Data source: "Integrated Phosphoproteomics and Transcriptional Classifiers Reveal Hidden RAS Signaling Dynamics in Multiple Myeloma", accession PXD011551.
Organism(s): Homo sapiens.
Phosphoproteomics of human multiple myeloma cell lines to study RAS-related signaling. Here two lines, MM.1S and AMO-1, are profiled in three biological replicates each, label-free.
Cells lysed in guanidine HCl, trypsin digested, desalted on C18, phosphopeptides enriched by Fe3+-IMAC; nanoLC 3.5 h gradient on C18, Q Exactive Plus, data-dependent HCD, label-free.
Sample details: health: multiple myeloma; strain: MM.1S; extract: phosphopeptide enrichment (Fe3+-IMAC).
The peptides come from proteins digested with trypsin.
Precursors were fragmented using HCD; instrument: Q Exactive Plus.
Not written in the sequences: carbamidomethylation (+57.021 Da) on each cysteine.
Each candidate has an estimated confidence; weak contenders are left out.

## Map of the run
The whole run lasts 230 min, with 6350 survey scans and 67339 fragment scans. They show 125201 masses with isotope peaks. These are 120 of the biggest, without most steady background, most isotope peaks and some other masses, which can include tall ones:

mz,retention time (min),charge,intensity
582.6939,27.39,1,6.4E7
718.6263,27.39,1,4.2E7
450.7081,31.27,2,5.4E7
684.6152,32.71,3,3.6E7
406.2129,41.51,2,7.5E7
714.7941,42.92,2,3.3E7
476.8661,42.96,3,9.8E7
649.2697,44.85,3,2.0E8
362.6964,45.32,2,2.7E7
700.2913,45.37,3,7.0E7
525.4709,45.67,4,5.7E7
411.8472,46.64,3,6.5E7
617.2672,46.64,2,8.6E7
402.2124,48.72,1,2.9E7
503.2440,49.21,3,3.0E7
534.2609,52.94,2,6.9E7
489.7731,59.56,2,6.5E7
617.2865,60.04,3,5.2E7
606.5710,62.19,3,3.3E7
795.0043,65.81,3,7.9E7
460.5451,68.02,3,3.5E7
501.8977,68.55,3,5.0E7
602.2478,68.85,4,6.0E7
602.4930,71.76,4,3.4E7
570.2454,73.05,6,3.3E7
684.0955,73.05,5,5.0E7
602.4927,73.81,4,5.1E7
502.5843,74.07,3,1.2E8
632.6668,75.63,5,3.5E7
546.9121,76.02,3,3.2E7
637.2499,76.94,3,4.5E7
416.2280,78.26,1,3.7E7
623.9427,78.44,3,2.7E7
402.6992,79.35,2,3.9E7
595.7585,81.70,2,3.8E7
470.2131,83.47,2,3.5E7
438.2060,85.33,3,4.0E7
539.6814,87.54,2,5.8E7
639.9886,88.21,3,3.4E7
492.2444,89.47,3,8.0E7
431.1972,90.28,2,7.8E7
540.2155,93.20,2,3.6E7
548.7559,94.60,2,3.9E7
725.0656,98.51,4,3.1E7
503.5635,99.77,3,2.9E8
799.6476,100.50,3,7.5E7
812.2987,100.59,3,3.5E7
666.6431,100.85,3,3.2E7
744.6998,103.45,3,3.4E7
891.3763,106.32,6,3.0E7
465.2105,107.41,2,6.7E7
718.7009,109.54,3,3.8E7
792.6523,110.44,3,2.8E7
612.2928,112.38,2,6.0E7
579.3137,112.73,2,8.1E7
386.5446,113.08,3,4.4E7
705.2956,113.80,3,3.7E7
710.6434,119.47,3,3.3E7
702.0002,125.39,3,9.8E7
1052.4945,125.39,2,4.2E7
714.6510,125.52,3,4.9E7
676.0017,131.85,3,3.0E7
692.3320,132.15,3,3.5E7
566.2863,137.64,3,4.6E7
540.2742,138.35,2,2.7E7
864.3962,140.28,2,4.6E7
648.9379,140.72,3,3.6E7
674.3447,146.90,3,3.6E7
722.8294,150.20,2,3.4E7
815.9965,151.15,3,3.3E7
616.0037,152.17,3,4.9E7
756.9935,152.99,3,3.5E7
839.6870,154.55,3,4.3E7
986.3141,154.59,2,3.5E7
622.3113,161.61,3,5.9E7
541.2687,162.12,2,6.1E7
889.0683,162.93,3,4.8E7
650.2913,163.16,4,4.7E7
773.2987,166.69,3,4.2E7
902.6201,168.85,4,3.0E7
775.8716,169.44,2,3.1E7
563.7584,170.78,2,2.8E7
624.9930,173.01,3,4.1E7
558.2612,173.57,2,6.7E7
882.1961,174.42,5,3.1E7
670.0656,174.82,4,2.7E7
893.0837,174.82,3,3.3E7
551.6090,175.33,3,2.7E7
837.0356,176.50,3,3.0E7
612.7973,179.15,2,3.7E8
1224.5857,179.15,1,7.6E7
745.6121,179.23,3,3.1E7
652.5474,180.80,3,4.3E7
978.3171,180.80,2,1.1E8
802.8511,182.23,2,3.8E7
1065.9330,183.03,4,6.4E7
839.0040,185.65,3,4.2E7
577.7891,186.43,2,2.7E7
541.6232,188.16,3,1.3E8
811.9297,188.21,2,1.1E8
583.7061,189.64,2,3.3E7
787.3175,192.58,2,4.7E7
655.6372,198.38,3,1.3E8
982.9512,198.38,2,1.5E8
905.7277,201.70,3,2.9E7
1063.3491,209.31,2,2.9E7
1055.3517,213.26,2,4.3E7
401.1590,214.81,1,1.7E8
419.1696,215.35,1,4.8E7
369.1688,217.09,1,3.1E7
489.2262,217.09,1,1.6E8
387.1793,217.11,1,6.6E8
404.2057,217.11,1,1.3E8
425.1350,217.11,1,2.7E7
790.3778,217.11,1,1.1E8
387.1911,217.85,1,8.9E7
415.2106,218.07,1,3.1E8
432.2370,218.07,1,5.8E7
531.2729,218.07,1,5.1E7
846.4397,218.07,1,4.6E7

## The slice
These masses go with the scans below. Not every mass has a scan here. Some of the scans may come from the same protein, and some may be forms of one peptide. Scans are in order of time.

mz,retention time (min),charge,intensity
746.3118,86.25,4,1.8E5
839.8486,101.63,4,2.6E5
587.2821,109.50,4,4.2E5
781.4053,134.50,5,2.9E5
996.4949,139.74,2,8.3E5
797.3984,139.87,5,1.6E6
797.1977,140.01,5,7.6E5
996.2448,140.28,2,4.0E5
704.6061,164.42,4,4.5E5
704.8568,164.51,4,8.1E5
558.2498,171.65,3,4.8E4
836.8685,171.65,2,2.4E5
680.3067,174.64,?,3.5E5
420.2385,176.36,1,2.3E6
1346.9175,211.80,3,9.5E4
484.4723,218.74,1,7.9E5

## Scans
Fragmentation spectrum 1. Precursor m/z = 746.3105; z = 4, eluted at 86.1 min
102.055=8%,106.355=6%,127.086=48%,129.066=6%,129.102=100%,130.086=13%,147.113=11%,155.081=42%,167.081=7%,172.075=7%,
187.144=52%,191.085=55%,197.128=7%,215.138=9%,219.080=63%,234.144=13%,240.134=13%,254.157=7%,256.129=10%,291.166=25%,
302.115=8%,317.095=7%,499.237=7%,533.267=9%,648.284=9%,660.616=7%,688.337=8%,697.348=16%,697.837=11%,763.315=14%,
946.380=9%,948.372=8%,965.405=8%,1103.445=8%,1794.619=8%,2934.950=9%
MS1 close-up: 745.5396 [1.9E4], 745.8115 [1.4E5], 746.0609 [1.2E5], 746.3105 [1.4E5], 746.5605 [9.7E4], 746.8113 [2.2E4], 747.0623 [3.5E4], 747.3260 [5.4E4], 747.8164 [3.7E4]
Best hit: M(+15.99)ATLTSGGEKPNKDLESCS(+79.97)DDDNQGSK picked at isotope +2
Match probability: 0.30
Other possibilities: M(+15.99)ATLTSGGEKPNKDLES(+79.97)CSDDDNQGSK picked at isotope +2 [0.25]; M(+15.99)ATLTS(+79.97)GGEKPNKDLESCSDDDNQGSK picked at isotope +2 [0.10]; M(+15.99)AT(+79.97)LTSGGEKPNKDLESCSDDDNQGSK picked at isotope +2 [0.10]
Same sequence; the site is what is uncertain.
Peaks accounted for, taking the likeliest candidate: y(1) (147.113) | y(2) (234.144) | y(3) (291.166) | y(5) (533.267) | y(7) (763.315) | b(2) (219.080) | y(1)-H2O (129.102) | y(1)-NH3 (130.086) | b(2)-CH4SO (155.081) | b(3)-CH4SO (256.129) | b(3)-H2O (302.115) | a(2) (191.085) | internal PNKDLE (697.348) | imm. E (102.055)

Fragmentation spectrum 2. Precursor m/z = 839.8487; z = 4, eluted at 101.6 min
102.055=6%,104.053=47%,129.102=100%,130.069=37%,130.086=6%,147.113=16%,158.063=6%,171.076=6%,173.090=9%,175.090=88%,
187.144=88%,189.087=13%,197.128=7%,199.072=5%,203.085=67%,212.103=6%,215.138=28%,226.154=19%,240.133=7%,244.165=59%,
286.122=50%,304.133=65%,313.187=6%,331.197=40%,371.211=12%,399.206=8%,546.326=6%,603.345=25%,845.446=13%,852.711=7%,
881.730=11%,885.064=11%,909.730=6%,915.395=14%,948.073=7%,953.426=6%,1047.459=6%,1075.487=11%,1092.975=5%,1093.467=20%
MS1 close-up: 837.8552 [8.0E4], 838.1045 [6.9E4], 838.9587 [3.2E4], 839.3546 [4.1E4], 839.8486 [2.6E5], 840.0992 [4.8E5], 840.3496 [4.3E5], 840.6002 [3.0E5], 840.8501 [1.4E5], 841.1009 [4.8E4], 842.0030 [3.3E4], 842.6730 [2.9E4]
Best hit: MATLTS(+79.97)GGEKPNKDLES(+79.97)CSDDDNQGSKSPK
Match probability: 0.30
Other possibilities: MATLTSGGEKPNKDLES(+79.97)CS(+79.97)DDDNQGSKSPK [0.25]; MATLTS(+79.97)GGEKPNKDLESCS(+79.97)DDDNQGSKSPK [0.20]; MATLT(+79.97)SGGEKPNKDLES(+79.97)CSDDDNQGSKSPK [0.05]
Same sequence; the site is what is uncertain.
Peaks accounted for, taking the likeliest candidate: y(1) (147.113) | y(2) (244.165) | y(3) (331.197) | y(5) (546.326) | y(6) (603.345) | y(8) (845.446) | b(2) (203.085) | b(3) (304.133) | y(1)-H2O (129.102) | y(1)-NH3 (130.086) | y(2)-H2O (226.154) | y(3)-H2O (313.187) | b(3)-H2O (286.122) | b(4)-H2O (399.206) | a(2) (175.090) | internal AT (173.090) | internal TL-CO (187.144) | internal TL-H2O (197.128) | internal PN (212.103) | internal TL (215.138) | imm. E (102.055) | imm. M (104.053)

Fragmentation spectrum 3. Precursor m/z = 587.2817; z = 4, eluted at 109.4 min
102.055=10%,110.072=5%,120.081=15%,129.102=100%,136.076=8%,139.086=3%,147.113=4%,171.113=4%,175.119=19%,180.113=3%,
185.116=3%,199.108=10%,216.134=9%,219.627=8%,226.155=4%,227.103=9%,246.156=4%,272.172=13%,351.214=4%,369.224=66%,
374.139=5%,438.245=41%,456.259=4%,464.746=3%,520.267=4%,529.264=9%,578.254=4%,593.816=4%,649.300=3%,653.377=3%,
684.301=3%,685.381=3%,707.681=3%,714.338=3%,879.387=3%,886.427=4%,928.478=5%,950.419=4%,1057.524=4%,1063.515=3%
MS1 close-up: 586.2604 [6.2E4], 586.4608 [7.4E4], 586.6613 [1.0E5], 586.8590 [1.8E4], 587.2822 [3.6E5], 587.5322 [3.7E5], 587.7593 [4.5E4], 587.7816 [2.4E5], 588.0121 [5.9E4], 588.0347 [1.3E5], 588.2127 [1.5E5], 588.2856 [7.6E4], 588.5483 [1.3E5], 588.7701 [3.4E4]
Best hit: KPEM(+15.99)FETAIKESTSSKS(+79.97)PPR
Match probability: 0.85
Other possibilities: KPEM(+15.99)FETAIKESTSS(+79.97)KSPPR [0.05]
Same sequence; the site is what is uncertain.
Peaks accounted for, taking the likeliest candidate: y(1) (175.119) | y(2) (272.172) | y(3) (369.224) | y(3) 2+ (185.116) | y(10) 2+ (578.254) | b(2) (226.155) | b(5) (649.300) | b(7) (879.387) | b(8) (950.419) | b(9) (1063.515) | y(3)-H2O (351.214) | y(4)-H3PO4 (438.245) | y(4)-H3PO4 2+ (219.627) | y(6)-H3PO4 (653.377) | y(9)-H3PO4 (928.478) | y(9)-H3PO4 2+ (464.746) | y(10)-H3PO4 (1057.524) | y(10)-H3PO4 2+ (529.264) | y(13)-H3PO4 2+ (685.381) | b(8)-CH4SO (886.427) | internal PE-CO (199.108) | internal SK (216.134) | internal PE (227.103) | internal PEM(+15.99) (374.139) | imm. E (102.055) | imm. F (120.081)

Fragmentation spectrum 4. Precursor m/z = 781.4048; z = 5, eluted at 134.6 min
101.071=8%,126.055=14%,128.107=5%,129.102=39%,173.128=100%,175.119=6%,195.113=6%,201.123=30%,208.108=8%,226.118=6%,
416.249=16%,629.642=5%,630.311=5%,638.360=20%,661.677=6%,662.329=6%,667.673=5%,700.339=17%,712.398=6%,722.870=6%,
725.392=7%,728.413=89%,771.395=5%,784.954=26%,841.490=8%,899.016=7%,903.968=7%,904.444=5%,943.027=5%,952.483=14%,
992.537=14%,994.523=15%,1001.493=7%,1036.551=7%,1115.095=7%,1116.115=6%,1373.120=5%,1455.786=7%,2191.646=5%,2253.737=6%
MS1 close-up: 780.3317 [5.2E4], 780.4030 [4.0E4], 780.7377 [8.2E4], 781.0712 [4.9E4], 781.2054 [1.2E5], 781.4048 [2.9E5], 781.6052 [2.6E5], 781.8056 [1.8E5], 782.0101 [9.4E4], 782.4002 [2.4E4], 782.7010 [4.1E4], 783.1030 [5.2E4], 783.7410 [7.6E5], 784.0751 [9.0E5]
Best hit: TVSS(+79.97)PPTSPRPGSAATVSASTSNIIPPRHQKPAGAPATK picked at isotope +1
Match probability: 0.20
Other possibilities: TVSSPPTS(+79.97)PRPGSAATVSASTSNIIPPRHQKPAGAPATK picked at isotope +1 [0.20]; TVSSPPTSPRPGS(+79.97)AATVSASTSNIIPPRHQKPAGAPATK picked at isotope +1 [0.05]
Same sequence; the site is what is uncertain.
Peaks accounted for, taking the likeliest candidate: y(4) (416.249) | y(8) (712.398) | y(14) 2+ (728.413) | y(15) 2+ (784.954) | y(16) 2+ (841.490) | y(22) 2+ (1115.095) | b(2) (201.123) | y(1)-H2O (129.102) | a(2) (173.128) | internal PP (195.113) | internal PAG (226.118) | imm. Q (101.071)

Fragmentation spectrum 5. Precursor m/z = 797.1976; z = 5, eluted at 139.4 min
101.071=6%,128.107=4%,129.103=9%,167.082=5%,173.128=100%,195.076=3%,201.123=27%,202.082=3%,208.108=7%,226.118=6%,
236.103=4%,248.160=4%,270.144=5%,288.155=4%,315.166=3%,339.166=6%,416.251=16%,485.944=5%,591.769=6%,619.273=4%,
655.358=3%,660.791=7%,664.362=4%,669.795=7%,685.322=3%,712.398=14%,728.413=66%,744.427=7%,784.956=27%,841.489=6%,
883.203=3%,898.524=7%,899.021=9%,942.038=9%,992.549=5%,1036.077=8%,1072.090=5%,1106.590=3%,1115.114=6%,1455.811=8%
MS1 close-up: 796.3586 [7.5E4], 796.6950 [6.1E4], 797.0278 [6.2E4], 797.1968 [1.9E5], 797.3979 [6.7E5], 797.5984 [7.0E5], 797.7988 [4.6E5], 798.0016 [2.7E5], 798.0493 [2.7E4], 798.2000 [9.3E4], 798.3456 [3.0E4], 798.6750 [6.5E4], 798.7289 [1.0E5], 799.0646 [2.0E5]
Best hit: TVSS(+79.97)PPTS(+79.97)PRPGSAATVSASTSNIIPPRHQKPAGAPATK
Match probability: 0.30
Other possibilities: TVSSPPTS(+79.97)PRPGS(+79.97)AATVSASTSNIIPPRHQKPAGAPATK [0.15]; TVSS(+79.97)PPTSPRPGS(+79.97)AATVSASTSNIIPPRHQKPAGAPATK [0.10]; TVSSPPTS(+79.97)PRPGSAAT(+79.97)VSASTSNIIPPRHQKPAGAPATK [0.05]
Same sequence; the site is what is uncertain.
Peaks accounted for, taking the likeliest candidate: y(2) (248.160) | y(4) (416.251) | y(8) (712.398) | y(14) (1455.811) | y(14) 2+ (728.413) | y(14) 3+ (485.944) | y(15) 2+ (784.956) | y(16) 2+ (841.489) | y(17) 2+ (898.524) | y(18) 2+ (942.038) | y(19) 2+ (992.549) | y(20) 2+ (1036.077) | y(22) 2+ (1115.114) | b(2) (201.123) | b(3) (288.155) | y(1)-H2O (129.103) | y(22)-NH3 2+ (1106.590) | b(3)-H2O (270.144) | a(2) (173.128) | internal SN (202.082) | internal PAG (226.118) | internal SNI (315.166) | internal PPRHQK (744.427) | imm. Q (101.071) | y(17) 2+ 13C (899.021)

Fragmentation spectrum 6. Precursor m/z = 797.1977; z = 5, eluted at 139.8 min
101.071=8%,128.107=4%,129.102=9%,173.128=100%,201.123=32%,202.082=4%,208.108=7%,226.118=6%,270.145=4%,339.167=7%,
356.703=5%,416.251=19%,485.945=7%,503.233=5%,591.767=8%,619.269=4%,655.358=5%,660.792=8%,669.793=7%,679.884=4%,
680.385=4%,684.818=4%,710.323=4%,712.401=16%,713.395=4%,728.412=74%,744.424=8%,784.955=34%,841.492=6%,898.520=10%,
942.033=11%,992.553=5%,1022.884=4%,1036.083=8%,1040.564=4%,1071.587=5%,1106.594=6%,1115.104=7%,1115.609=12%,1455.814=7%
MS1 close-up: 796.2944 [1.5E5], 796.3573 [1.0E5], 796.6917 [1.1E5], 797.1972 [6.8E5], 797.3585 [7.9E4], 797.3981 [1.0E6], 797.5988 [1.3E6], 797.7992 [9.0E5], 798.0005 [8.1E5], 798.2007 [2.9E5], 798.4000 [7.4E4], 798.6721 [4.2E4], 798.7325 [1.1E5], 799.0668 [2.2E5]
Best hit: TVSS(+79.97)PPTS(+79.97)PRPGSAATVSASTSNIIPPRHQKPAGAPATK
Match probability: 0.20
Other possibilities: TVS(+79.97)S(+79.97)PPTSPRPGSAATVSASTSNIIPPRHQKPAGAPATK [0.15]; TVS(+79.97)SPPTS(+79.97)PRPGSAATVSASTSNIIPPRHQKPAGAPATK [0.15]; TVSSPPTS(+79.97)PRPGS(+79.97)AATVSASTSNIIPPRHQKPAGAPATK [0.10]
Same sequence; the site is what is uncertain.
Peaks accounted for, taking the likeliest candidate: y(4) (416.251) | y(8) (712.401) | y(8) 2+ (356.703) | y(13) 2+ (679.884) | y(14) (1455.814) | y(14) 2+ (728.412) | y(14) 3+ (485.945) | y(15) 2+ (784.955) | y(16) 2+ (841.492) | y(17) 2+ (898.520) | y(18) 2+ (942.033) | y(19) 2+ (992.553) | y(20) 2+ (1036.083) | y(21) 2+ (1071.587) | y(22) 2+ (1115.104) | b(2) (201.123) | y(1)-H2O (129.102) | y(22)-NH3 2+ (1106.594) | b(3)-H2O (270.145) | a(2) (173.128) | internal SN (202.082) | internal PAG (226.118) | internal PPRHQK (744.424) | imm. Q (101.071) | y(13) 2+ 13C (680.385) | y(22) 2+ 13C (1115.609)

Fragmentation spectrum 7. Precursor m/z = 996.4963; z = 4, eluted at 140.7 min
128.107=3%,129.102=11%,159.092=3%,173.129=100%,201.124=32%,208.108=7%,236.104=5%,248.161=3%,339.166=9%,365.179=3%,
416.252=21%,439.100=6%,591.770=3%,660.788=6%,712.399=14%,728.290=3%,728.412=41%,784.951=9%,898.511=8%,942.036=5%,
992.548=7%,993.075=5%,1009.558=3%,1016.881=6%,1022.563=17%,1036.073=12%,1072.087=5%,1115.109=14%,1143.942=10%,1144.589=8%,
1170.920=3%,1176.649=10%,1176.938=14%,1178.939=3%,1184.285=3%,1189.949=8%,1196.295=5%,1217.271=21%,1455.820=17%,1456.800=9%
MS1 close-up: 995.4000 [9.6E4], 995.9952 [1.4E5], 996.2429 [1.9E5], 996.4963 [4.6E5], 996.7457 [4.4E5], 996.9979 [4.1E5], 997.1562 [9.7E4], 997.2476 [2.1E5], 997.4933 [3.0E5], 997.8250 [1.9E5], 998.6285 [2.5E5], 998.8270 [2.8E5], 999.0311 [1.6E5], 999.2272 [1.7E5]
Best hit: TVSS(+79.97)PPTS(+79.97)PRPGSAATVSASTSNIIPPRHQKPAGAPATK picked at isotope +1
Match probability: 0.35
Other possibilities: TVSS(+79.97)PPTSPRPGS(+79.97)AATVSASTSNIIPPRHQKPAGAPATK picked at isotope +1 [0.10]; TVS(+79.97)SPPTS(+79.97)PRPGSAATVSASTSNIIPPRHQKPAGAPATK picked at isotope +1 [0.05]; TVS(+79.97)S(+79.97)PPTSPRPGSAATVSASTSNIIPPRHQKPAGAPATK picked at isotope +1 [0.05]
Same sequence; the site is what is uncertain.
Peaks accounted for, taking the likeliest candidate: y(2) (248.161) | y(4) (416.252) | y(8) (712.399) | y(14) (1455.820) | y(14) 2+ (728.412) | y(15) 2+ (784.951) | y(17) 2+ (898.511) | y(18) 2+ (942.036) | y(20) 2+ (1036.073) | y(22) 2+ (1115.109) | y(31) 3+ (1022.563) | b(2) (201.124) | y(1)-H2O (129.102) | a(2) (173.129)

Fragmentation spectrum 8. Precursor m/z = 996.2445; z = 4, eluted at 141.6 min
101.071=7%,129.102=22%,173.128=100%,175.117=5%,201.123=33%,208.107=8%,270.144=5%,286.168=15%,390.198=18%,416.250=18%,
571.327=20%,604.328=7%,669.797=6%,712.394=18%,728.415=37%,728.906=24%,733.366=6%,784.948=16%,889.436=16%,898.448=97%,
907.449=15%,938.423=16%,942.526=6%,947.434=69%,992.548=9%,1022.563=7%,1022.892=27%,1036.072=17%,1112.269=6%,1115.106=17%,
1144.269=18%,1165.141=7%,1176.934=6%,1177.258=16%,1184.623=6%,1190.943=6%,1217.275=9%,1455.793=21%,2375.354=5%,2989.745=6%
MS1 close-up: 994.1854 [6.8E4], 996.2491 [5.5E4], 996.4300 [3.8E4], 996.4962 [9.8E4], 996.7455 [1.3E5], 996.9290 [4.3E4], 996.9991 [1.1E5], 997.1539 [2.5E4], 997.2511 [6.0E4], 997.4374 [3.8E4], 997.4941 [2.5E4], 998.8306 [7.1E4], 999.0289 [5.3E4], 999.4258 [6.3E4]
Best hit: TVSS(+79.97)PPTS(+79.97)PRPGSAATVSASTSNIIPPRHQKPAGAPATK
Match probability: 0.20
Other possibilities: TVS(+79.97)S(+79.97)PPTSPRPGSAATVSASTSNIIPPRHQKPAGAPATK [0.15]; TVS(+79.97)SPPTS(+79.97)PRPGSAATVSASTSNIIPPRHQKPAGAPATK [0.15]; TVSSPPTS(+79.97)PRPGS(+79.97)AATVSASTSNIIPPRHQKPAGAPATK [0.10]
Same sequence; the site is what is uncertain.
Peaks accounted for, taking the likeliest candidate: y(4) (416.250) | y(8) (712.394) | y(14) (1455.793) | y(14) 2+ (728.415) | y(15) 2+ (784.948) | y(19) 2+ (992.548) | y(20) 2+ (1036.072) | y(22) 2+ (1115.106) | y(31) 3+ (1022.563) | y(34) 3+ (1144.269) | b(2) (201.123) | y(1)-H2O (129.102) | b(3)-H2O (270.144) | a(2) (173.128) | imm. Q (101.071)

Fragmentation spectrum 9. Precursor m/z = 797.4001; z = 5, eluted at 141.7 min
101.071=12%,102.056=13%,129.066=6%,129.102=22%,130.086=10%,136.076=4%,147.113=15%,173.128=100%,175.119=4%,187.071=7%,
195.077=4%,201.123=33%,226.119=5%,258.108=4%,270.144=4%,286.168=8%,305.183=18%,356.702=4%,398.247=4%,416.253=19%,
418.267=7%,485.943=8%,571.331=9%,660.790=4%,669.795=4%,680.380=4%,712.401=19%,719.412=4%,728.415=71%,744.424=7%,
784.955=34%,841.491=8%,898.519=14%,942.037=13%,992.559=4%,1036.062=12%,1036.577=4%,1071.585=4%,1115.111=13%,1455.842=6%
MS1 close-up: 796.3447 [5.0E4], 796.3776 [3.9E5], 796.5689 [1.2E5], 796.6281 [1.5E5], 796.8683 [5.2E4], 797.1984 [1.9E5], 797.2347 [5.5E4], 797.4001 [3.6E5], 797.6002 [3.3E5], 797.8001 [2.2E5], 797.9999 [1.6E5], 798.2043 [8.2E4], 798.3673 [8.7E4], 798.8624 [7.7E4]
Best hit: TVSS(+79.97)PPTS(+79.97)PRPGSAATVSASTSNIIPPRHQKPAGAPATK picked at isotope +1
Match probability: 0.25
Other possibilities: TVS(+79.97)S(+79.97)PPTSPRPGSAATVSASTSNIIPPRHQKPAGAPATK picked at isotope +1 [0.15]; TVS(+79.97)SPPTS(+79.97)PRPGSAATVSASTSNIIPPRHQKPAGAPATK picked at isotope +1 [0.10]; TVSSPPTS(+79.97)PRPGS(+79.97)AATVSASTSNIIPPRHQKPAGAPATK picked at isotope +1 [0.05]
Same sequence; the site is what is uncertain.
Peaks accounted for, taking the likeliest candidate: y(1) (147.113) | y(4) (416.253) | y(8) (712.401) | y(8) 2+ (356.702) | y(14) 2+ (728.415) | y(14) 3+ (485.943) | y(15) 2+ (784.955) | y(16) 2+ (841.491) | y(17) 2+ (898.519) | y(18) 2+ (942.037) | y(19) 2+ (992.559) | y(20) 2+ (1036.062) | y(21) 2+ (1071.585) | y(22) 2+ (1115.111) | b(2) (201.123) | y(1)-H2O (129.102) | y(1)-NH3 (130.086) | y(14)-H2O 2+ (719.412) | b(3)-H2O (270.144) | a(2) (173.128) | internal AG (129.066) | internal PAG (226.119) | internal PPRHQK (744.424) | imm. Q (101.071)

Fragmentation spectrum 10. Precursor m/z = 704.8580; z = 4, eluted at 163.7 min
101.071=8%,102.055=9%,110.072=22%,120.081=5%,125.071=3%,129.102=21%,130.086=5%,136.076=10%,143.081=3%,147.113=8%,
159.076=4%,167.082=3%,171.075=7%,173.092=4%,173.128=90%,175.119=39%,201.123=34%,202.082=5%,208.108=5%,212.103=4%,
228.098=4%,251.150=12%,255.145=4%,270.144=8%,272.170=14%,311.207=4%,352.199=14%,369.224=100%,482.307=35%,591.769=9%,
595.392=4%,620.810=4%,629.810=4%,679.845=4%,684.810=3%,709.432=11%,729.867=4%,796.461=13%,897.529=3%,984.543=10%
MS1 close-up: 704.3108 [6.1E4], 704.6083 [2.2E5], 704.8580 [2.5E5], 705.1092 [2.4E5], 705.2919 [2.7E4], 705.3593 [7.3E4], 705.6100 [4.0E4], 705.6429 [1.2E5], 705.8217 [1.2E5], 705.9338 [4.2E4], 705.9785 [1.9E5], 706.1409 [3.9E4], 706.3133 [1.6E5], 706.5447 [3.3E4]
Best hit: TVSS(+79.97)PPTSPRPGSAATVSASTSNIIPPR picked at isotope +1
Match probability: 0.30
Other possibilities: TVSSPPTS(+79.97)PRPGSAATVSASTSNIIPPR picked at isotope +1 [0.20]; TVS(+79.97)SPPTSPRPGSAATVSASTSNIIPPR picked at isotope +1 [0.15]; TVSSPPTSPRPGSAATVS(+79.97)ASTSNIIPPR picked at isotope +1 [0.10]
Same sequence; the site is what is uncertain.
Peaks accounted for, taking the likeliest candidate: y(1) (175.119) | y(2) (272.170) | y(3) (369.224) | y(4) (482.307) | y(5) (595.392) | y(6) (709.432) | y(7) (796.461) | y(9) (984.543) | b(2) (201.123) | y(2)-NH3 (255.145) | y(3)-NH3 (352.199) | b(3)-H2O (270.144) | a(2) (173.128) | internal AA (143.081) | internal SA (159.076) | internal AT (173.092) | internal SN (202.082)

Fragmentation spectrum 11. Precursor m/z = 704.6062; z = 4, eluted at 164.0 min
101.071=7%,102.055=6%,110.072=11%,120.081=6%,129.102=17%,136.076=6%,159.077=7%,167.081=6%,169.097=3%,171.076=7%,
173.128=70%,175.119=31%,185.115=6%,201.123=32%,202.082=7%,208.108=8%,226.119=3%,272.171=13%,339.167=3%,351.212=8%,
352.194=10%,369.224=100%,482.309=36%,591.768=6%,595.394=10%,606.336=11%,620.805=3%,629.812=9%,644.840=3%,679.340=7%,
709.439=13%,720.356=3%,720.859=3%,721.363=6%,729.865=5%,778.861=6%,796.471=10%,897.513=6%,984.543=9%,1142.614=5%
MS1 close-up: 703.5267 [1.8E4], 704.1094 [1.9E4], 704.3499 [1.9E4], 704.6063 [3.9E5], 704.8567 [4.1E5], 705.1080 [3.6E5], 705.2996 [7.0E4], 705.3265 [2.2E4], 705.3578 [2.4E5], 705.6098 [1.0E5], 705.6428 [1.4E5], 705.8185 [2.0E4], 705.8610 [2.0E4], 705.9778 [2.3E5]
Best hit: TVSS(+79.97)PPTSPRPGSAATVSASTSNIIPPR
Match probability: 0.45
Other possibilities: TVSSPPTS(+79.97)PRPGSAATVSASTSNIIPPR [0.15]; TVS(+79.97)SPPTSPRPGSAATVSASTSNIIPPR [0.15]; TVSSPPTSPRPGS(+79.97)AATVSASTSNIIPPR [0.05]
Same sequence; the site is what is uncertain.
Peaks accounted for, taking the likeliest candidate: y(1) (175.119) | y(2) (272.171) | y(3) (369.224) | y(3) 2+ (185.115) | y(4) (482.309) | y(5) (595.394) | y(6) (709.439) | y(7) (796.471) | y(8) (897.513) | y(9) (984.543) | y(11) (1142.614) | y(27) 4+ (679.340) | b(2) (201.123) | y(3)-H2O (351.212) | y(3)-NH3 (352.194) | b(16)-H2O 2+ (778.861) | a(2) (173.128) | internal SA (159.077) | internal SN (202.082)

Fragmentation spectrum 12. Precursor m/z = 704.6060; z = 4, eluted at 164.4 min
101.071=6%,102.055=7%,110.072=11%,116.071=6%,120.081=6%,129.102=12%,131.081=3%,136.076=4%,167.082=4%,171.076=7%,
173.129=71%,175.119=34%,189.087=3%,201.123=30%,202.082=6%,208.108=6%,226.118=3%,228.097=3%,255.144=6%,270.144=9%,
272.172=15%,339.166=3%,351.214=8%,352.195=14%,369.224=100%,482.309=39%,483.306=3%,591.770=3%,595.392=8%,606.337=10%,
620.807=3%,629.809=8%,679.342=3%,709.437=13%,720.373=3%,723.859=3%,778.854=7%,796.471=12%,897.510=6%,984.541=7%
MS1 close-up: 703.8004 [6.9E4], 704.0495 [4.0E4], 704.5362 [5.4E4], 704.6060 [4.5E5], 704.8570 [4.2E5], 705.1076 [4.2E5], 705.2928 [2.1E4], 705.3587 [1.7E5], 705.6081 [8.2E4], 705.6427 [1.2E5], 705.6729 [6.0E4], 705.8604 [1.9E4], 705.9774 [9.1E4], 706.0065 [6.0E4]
Best hit: TVSS(+79.97)PPTSPRPGSAATVSASTSNIIPPR
Match probability: 0.30
Other possibilities: TVSSPPTS(+79.97)PRPGSAATVSASTSNIIPPR [0.20]; TVS(+79.97)SPPTSPRPGSAATVSASTSNIIPPR [0.15]; TVSSPPTSPRPGSAATVS(+79.97)ASTSNIIPPR [0.10]
Same sequence; the site is what is uncertain.
Peaks accounted for, taking the likeliest candidate: y(1) (175.119) | y(2) (272.172) | y(3) (369.224) | y(4) (482.309) | y(5) (595.392) | y(6) (709.437) | y(7) (796.471) | y(8) (897.510) | y(9) (984.541) | y(27) 4+ (679.342) | b(2) (201.123) | y(2)-NH3 (255.144) | y(3)-H2O (351.214) | y(3)-NH3 (352.195) | b(3)-H2O (270.144) | b(16)-H2O 2+ (778.854) | a(2) (173.129) | internal TS-H2O (171.076) | internal TS (189.087) | internal SN (202.082)

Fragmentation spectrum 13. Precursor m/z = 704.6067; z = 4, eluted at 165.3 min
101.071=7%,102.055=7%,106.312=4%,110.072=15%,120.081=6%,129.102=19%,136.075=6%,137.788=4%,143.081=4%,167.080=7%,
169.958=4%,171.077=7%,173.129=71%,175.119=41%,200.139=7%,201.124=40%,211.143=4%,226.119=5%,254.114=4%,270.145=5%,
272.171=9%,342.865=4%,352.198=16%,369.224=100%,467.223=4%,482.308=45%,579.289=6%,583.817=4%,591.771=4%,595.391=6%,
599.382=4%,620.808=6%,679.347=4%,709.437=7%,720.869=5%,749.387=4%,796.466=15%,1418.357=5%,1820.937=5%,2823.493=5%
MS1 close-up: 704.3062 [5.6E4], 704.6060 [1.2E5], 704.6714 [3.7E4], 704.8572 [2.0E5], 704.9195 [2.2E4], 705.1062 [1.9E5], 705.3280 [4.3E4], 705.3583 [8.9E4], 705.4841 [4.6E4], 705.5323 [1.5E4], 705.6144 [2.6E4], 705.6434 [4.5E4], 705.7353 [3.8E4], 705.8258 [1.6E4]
Best hit: TVSS(+79.97)PPTSPRPGSAATVSASTSNIIPPR
Match probability: 0.30
Other possibilities: TVSSPPTS(+79.97)PRPGSAATVSASTSNIIPPR [0.15]; TVS(+79.97)SPPTSPRPGSAATVSASTSNIIPPR [0.10]; TVSSPPTSPRPGSAATVS(+79.97)ASTSNIIPPR [0.10]
Same sequence; the site is what is uncertain.
Peaks accounted for, taking the likeliest candidate: y(1) (175.119) | y(2) (272.171) | y(3) (369.224) | y(4) (482.308) | y(5) (595.391) | y(6) (709.437) | y(7) (796.466) | y(27) 4+ (679.347) | b(2) (201.124) | y(3)-NH3 (352.198) | b(3)-H2O (270.145) | a(2) (173.129) | internal AA (143.081) | internal IP (211.143)

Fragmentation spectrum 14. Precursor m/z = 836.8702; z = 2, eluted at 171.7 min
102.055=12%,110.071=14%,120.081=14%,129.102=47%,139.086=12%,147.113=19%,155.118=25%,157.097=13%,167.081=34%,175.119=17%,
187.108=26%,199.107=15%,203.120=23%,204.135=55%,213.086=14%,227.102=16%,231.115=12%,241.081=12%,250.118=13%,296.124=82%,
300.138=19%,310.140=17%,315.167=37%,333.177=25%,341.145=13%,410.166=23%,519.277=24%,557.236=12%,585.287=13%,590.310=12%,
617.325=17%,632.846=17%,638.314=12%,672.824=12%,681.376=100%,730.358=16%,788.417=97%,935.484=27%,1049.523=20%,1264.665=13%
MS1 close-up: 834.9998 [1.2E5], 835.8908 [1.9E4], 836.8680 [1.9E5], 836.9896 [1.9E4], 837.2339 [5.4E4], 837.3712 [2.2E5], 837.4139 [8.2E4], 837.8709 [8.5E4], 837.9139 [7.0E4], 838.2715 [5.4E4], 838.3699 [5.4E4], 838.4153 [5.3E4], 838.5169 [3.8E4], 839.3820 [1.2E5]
Best hit: VMS(+79.97)PENFPTASVEGK
Match probability: 0.99
Other possibilities: -
Peaks accounted for: y(1) (147.113) | y(2) (204.135) | y(3) (333.177) | y(5) (519.277) | y(6) (590.310) | y(8) (788.417) | y(9) (935.484) | y(10) (1049.523) | y(12) 2+ (638.314) | b(2) (231.115) | y(1)-H2O (129.102) | y(2)-NH3 (187.108) | y(3)-H2O (315.167) | y(13)-H3PO4 2+ (672.824) | b(3)-H3PO4 (300.138) | a(2) (203.120) | internal PT (199.107) | internal PE (227.102) | internal PEN (341.145) | internal PTASVE (585.287) | imm. E (102.055) | imm. F (120.081)

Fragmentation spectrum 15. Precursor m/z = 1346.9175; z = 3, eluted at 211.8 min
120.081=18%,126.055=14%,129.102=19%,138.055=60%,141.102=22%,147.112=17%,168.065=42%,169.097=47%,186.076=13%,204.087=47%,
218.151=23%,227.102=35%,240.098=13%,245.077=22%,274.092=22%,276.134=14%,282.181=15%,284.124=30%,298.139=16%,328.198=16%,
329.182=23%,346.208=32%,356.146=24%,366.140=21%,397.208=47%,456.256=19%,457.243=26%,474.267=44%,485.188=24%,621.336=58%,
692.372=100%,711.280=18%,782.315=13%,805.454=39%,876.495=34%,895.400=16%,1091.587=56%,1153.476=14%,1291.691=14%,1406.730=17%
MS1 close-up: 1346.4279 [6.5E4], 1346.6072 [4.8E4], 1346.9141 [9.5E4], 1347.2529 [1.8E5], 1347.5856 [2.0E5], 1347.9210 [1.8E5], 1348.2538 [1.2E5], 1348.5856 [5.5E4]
Best hit: APEPEEEIEEVEES(+79.97)EDEGEDPALDSLSQAIAFQQAK
Match probability: 0.90
Other possibilities: -
Peaks accounted for: y(1) (147.112) | y(2) (218.151) | y(3) (346.208) | y(4) (474.267) | y(5) (621.336) | y(6) (692.372) | y(7) (805.454) | y(8) (876.495) | y(10) (1091.587) | y(12) (1291.691) | y(13) (1406.730) | b(2) (169.097) | b(3) (298.139) | b(7) (782.315) | b(8) (895.400) | b(10) (1153.476) | y(1)-H2O (129.102) | y(3)-H2O (328.198) | y(3)-NH3 (329.182) | y(4)-H2O (456.256) | y(4)-NH3 (457.243) | a(2) (141.102) | internal PE (227.102) | internal ED (245.077) | internal FQ (276.134) | internal PAL (282.181) | internal DPA (284.124) | internal EPE (356.146) | internal DPAL (397.208) | internal EPEE (485.188) | internal PEPEEE (711.280) | imm. F (120.081)

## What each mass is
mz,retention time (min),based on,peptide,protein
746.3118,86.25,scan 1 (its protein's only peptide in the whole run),M(+15.99)ATLTSGGEKPNKDLESCS(+79.97)DDDNQGSK picked at isotope +2 (only a guess),"GPATCH4, if the peptide is right (rests on one peptide)"
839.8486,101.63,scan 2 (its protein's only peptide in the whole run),MATLTS(+79.97)GGEKPNKDLES(+79.97)CSDDDNQGSKSPK (only a guess),"GPATCH4, if the peptide is right (rests on one peptide)"
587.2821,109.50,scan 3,KPEM(+15.99)FETAIKESTSSKS(+79.97)PPR (site uncertain),GTF2I
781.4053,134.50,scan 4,TVSS(+79.97)PPTSPRPGSAATVSASTSNIIPPRHQKPAGAPATK picked at isotope +1 (only a guess),"SRP72, if the peptide is right"
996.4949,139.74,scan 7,TVSS(+79.97)PPTS(+79.97)PRPGSAATVSASTSNIIPPRHQKPAGAPATK picked at isotope +1 (only a guess),"SRP72, if the peptide is right"
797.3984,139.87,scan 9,TVSS(+79.97)PPTS(+79.97)PRPGSAATVSASTSNIIPPRHQKPAGAPATK picked at isotope +1 (only a guess),"SRP72, if the peptide is right"
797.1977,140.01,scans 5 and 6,TVSS(+79.97)PPTS(+79.97)PRPGSAATVSASTSNIIPPRHQKPAGAPATK (only a guess),"SRP72, if the peptide is right"
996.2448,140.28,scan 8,TVSS(+79.97)PPTS(+79.97)PRPGSAATVSASTSNIIPPRHQKPAGAPATK (only a guess),"SRP72, if the peptide is right"
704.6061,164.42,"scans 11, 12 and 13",TVSS(+79.97)PPTSPRPGSAATVSASTSNIIPPR (only a guess),"SRP72, if the peptide is right"
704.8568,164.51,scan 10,TVSS(+79.97)PPTSPRPGSAATVSASTSNIIPPR picked at isotope +1 (only a guess),"SRP72, if the peptide is right"
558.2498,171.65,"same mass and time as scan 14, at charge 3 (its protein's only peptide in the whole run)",VMS(+79.97)PENFPTASVEGK,CHD9 (rests on one peptide)
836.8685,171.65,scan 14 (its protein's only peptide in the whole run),VMS(+79.97)PENFPTASVEGK,CHD9 (rests on one peptide)
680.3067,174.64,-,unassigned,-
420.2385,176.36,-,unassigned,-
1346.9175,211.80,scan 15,APEPEEEIEEVEES(+79.97)EDEGEDPALDSLSQAIAFQQAK,ZCRB1
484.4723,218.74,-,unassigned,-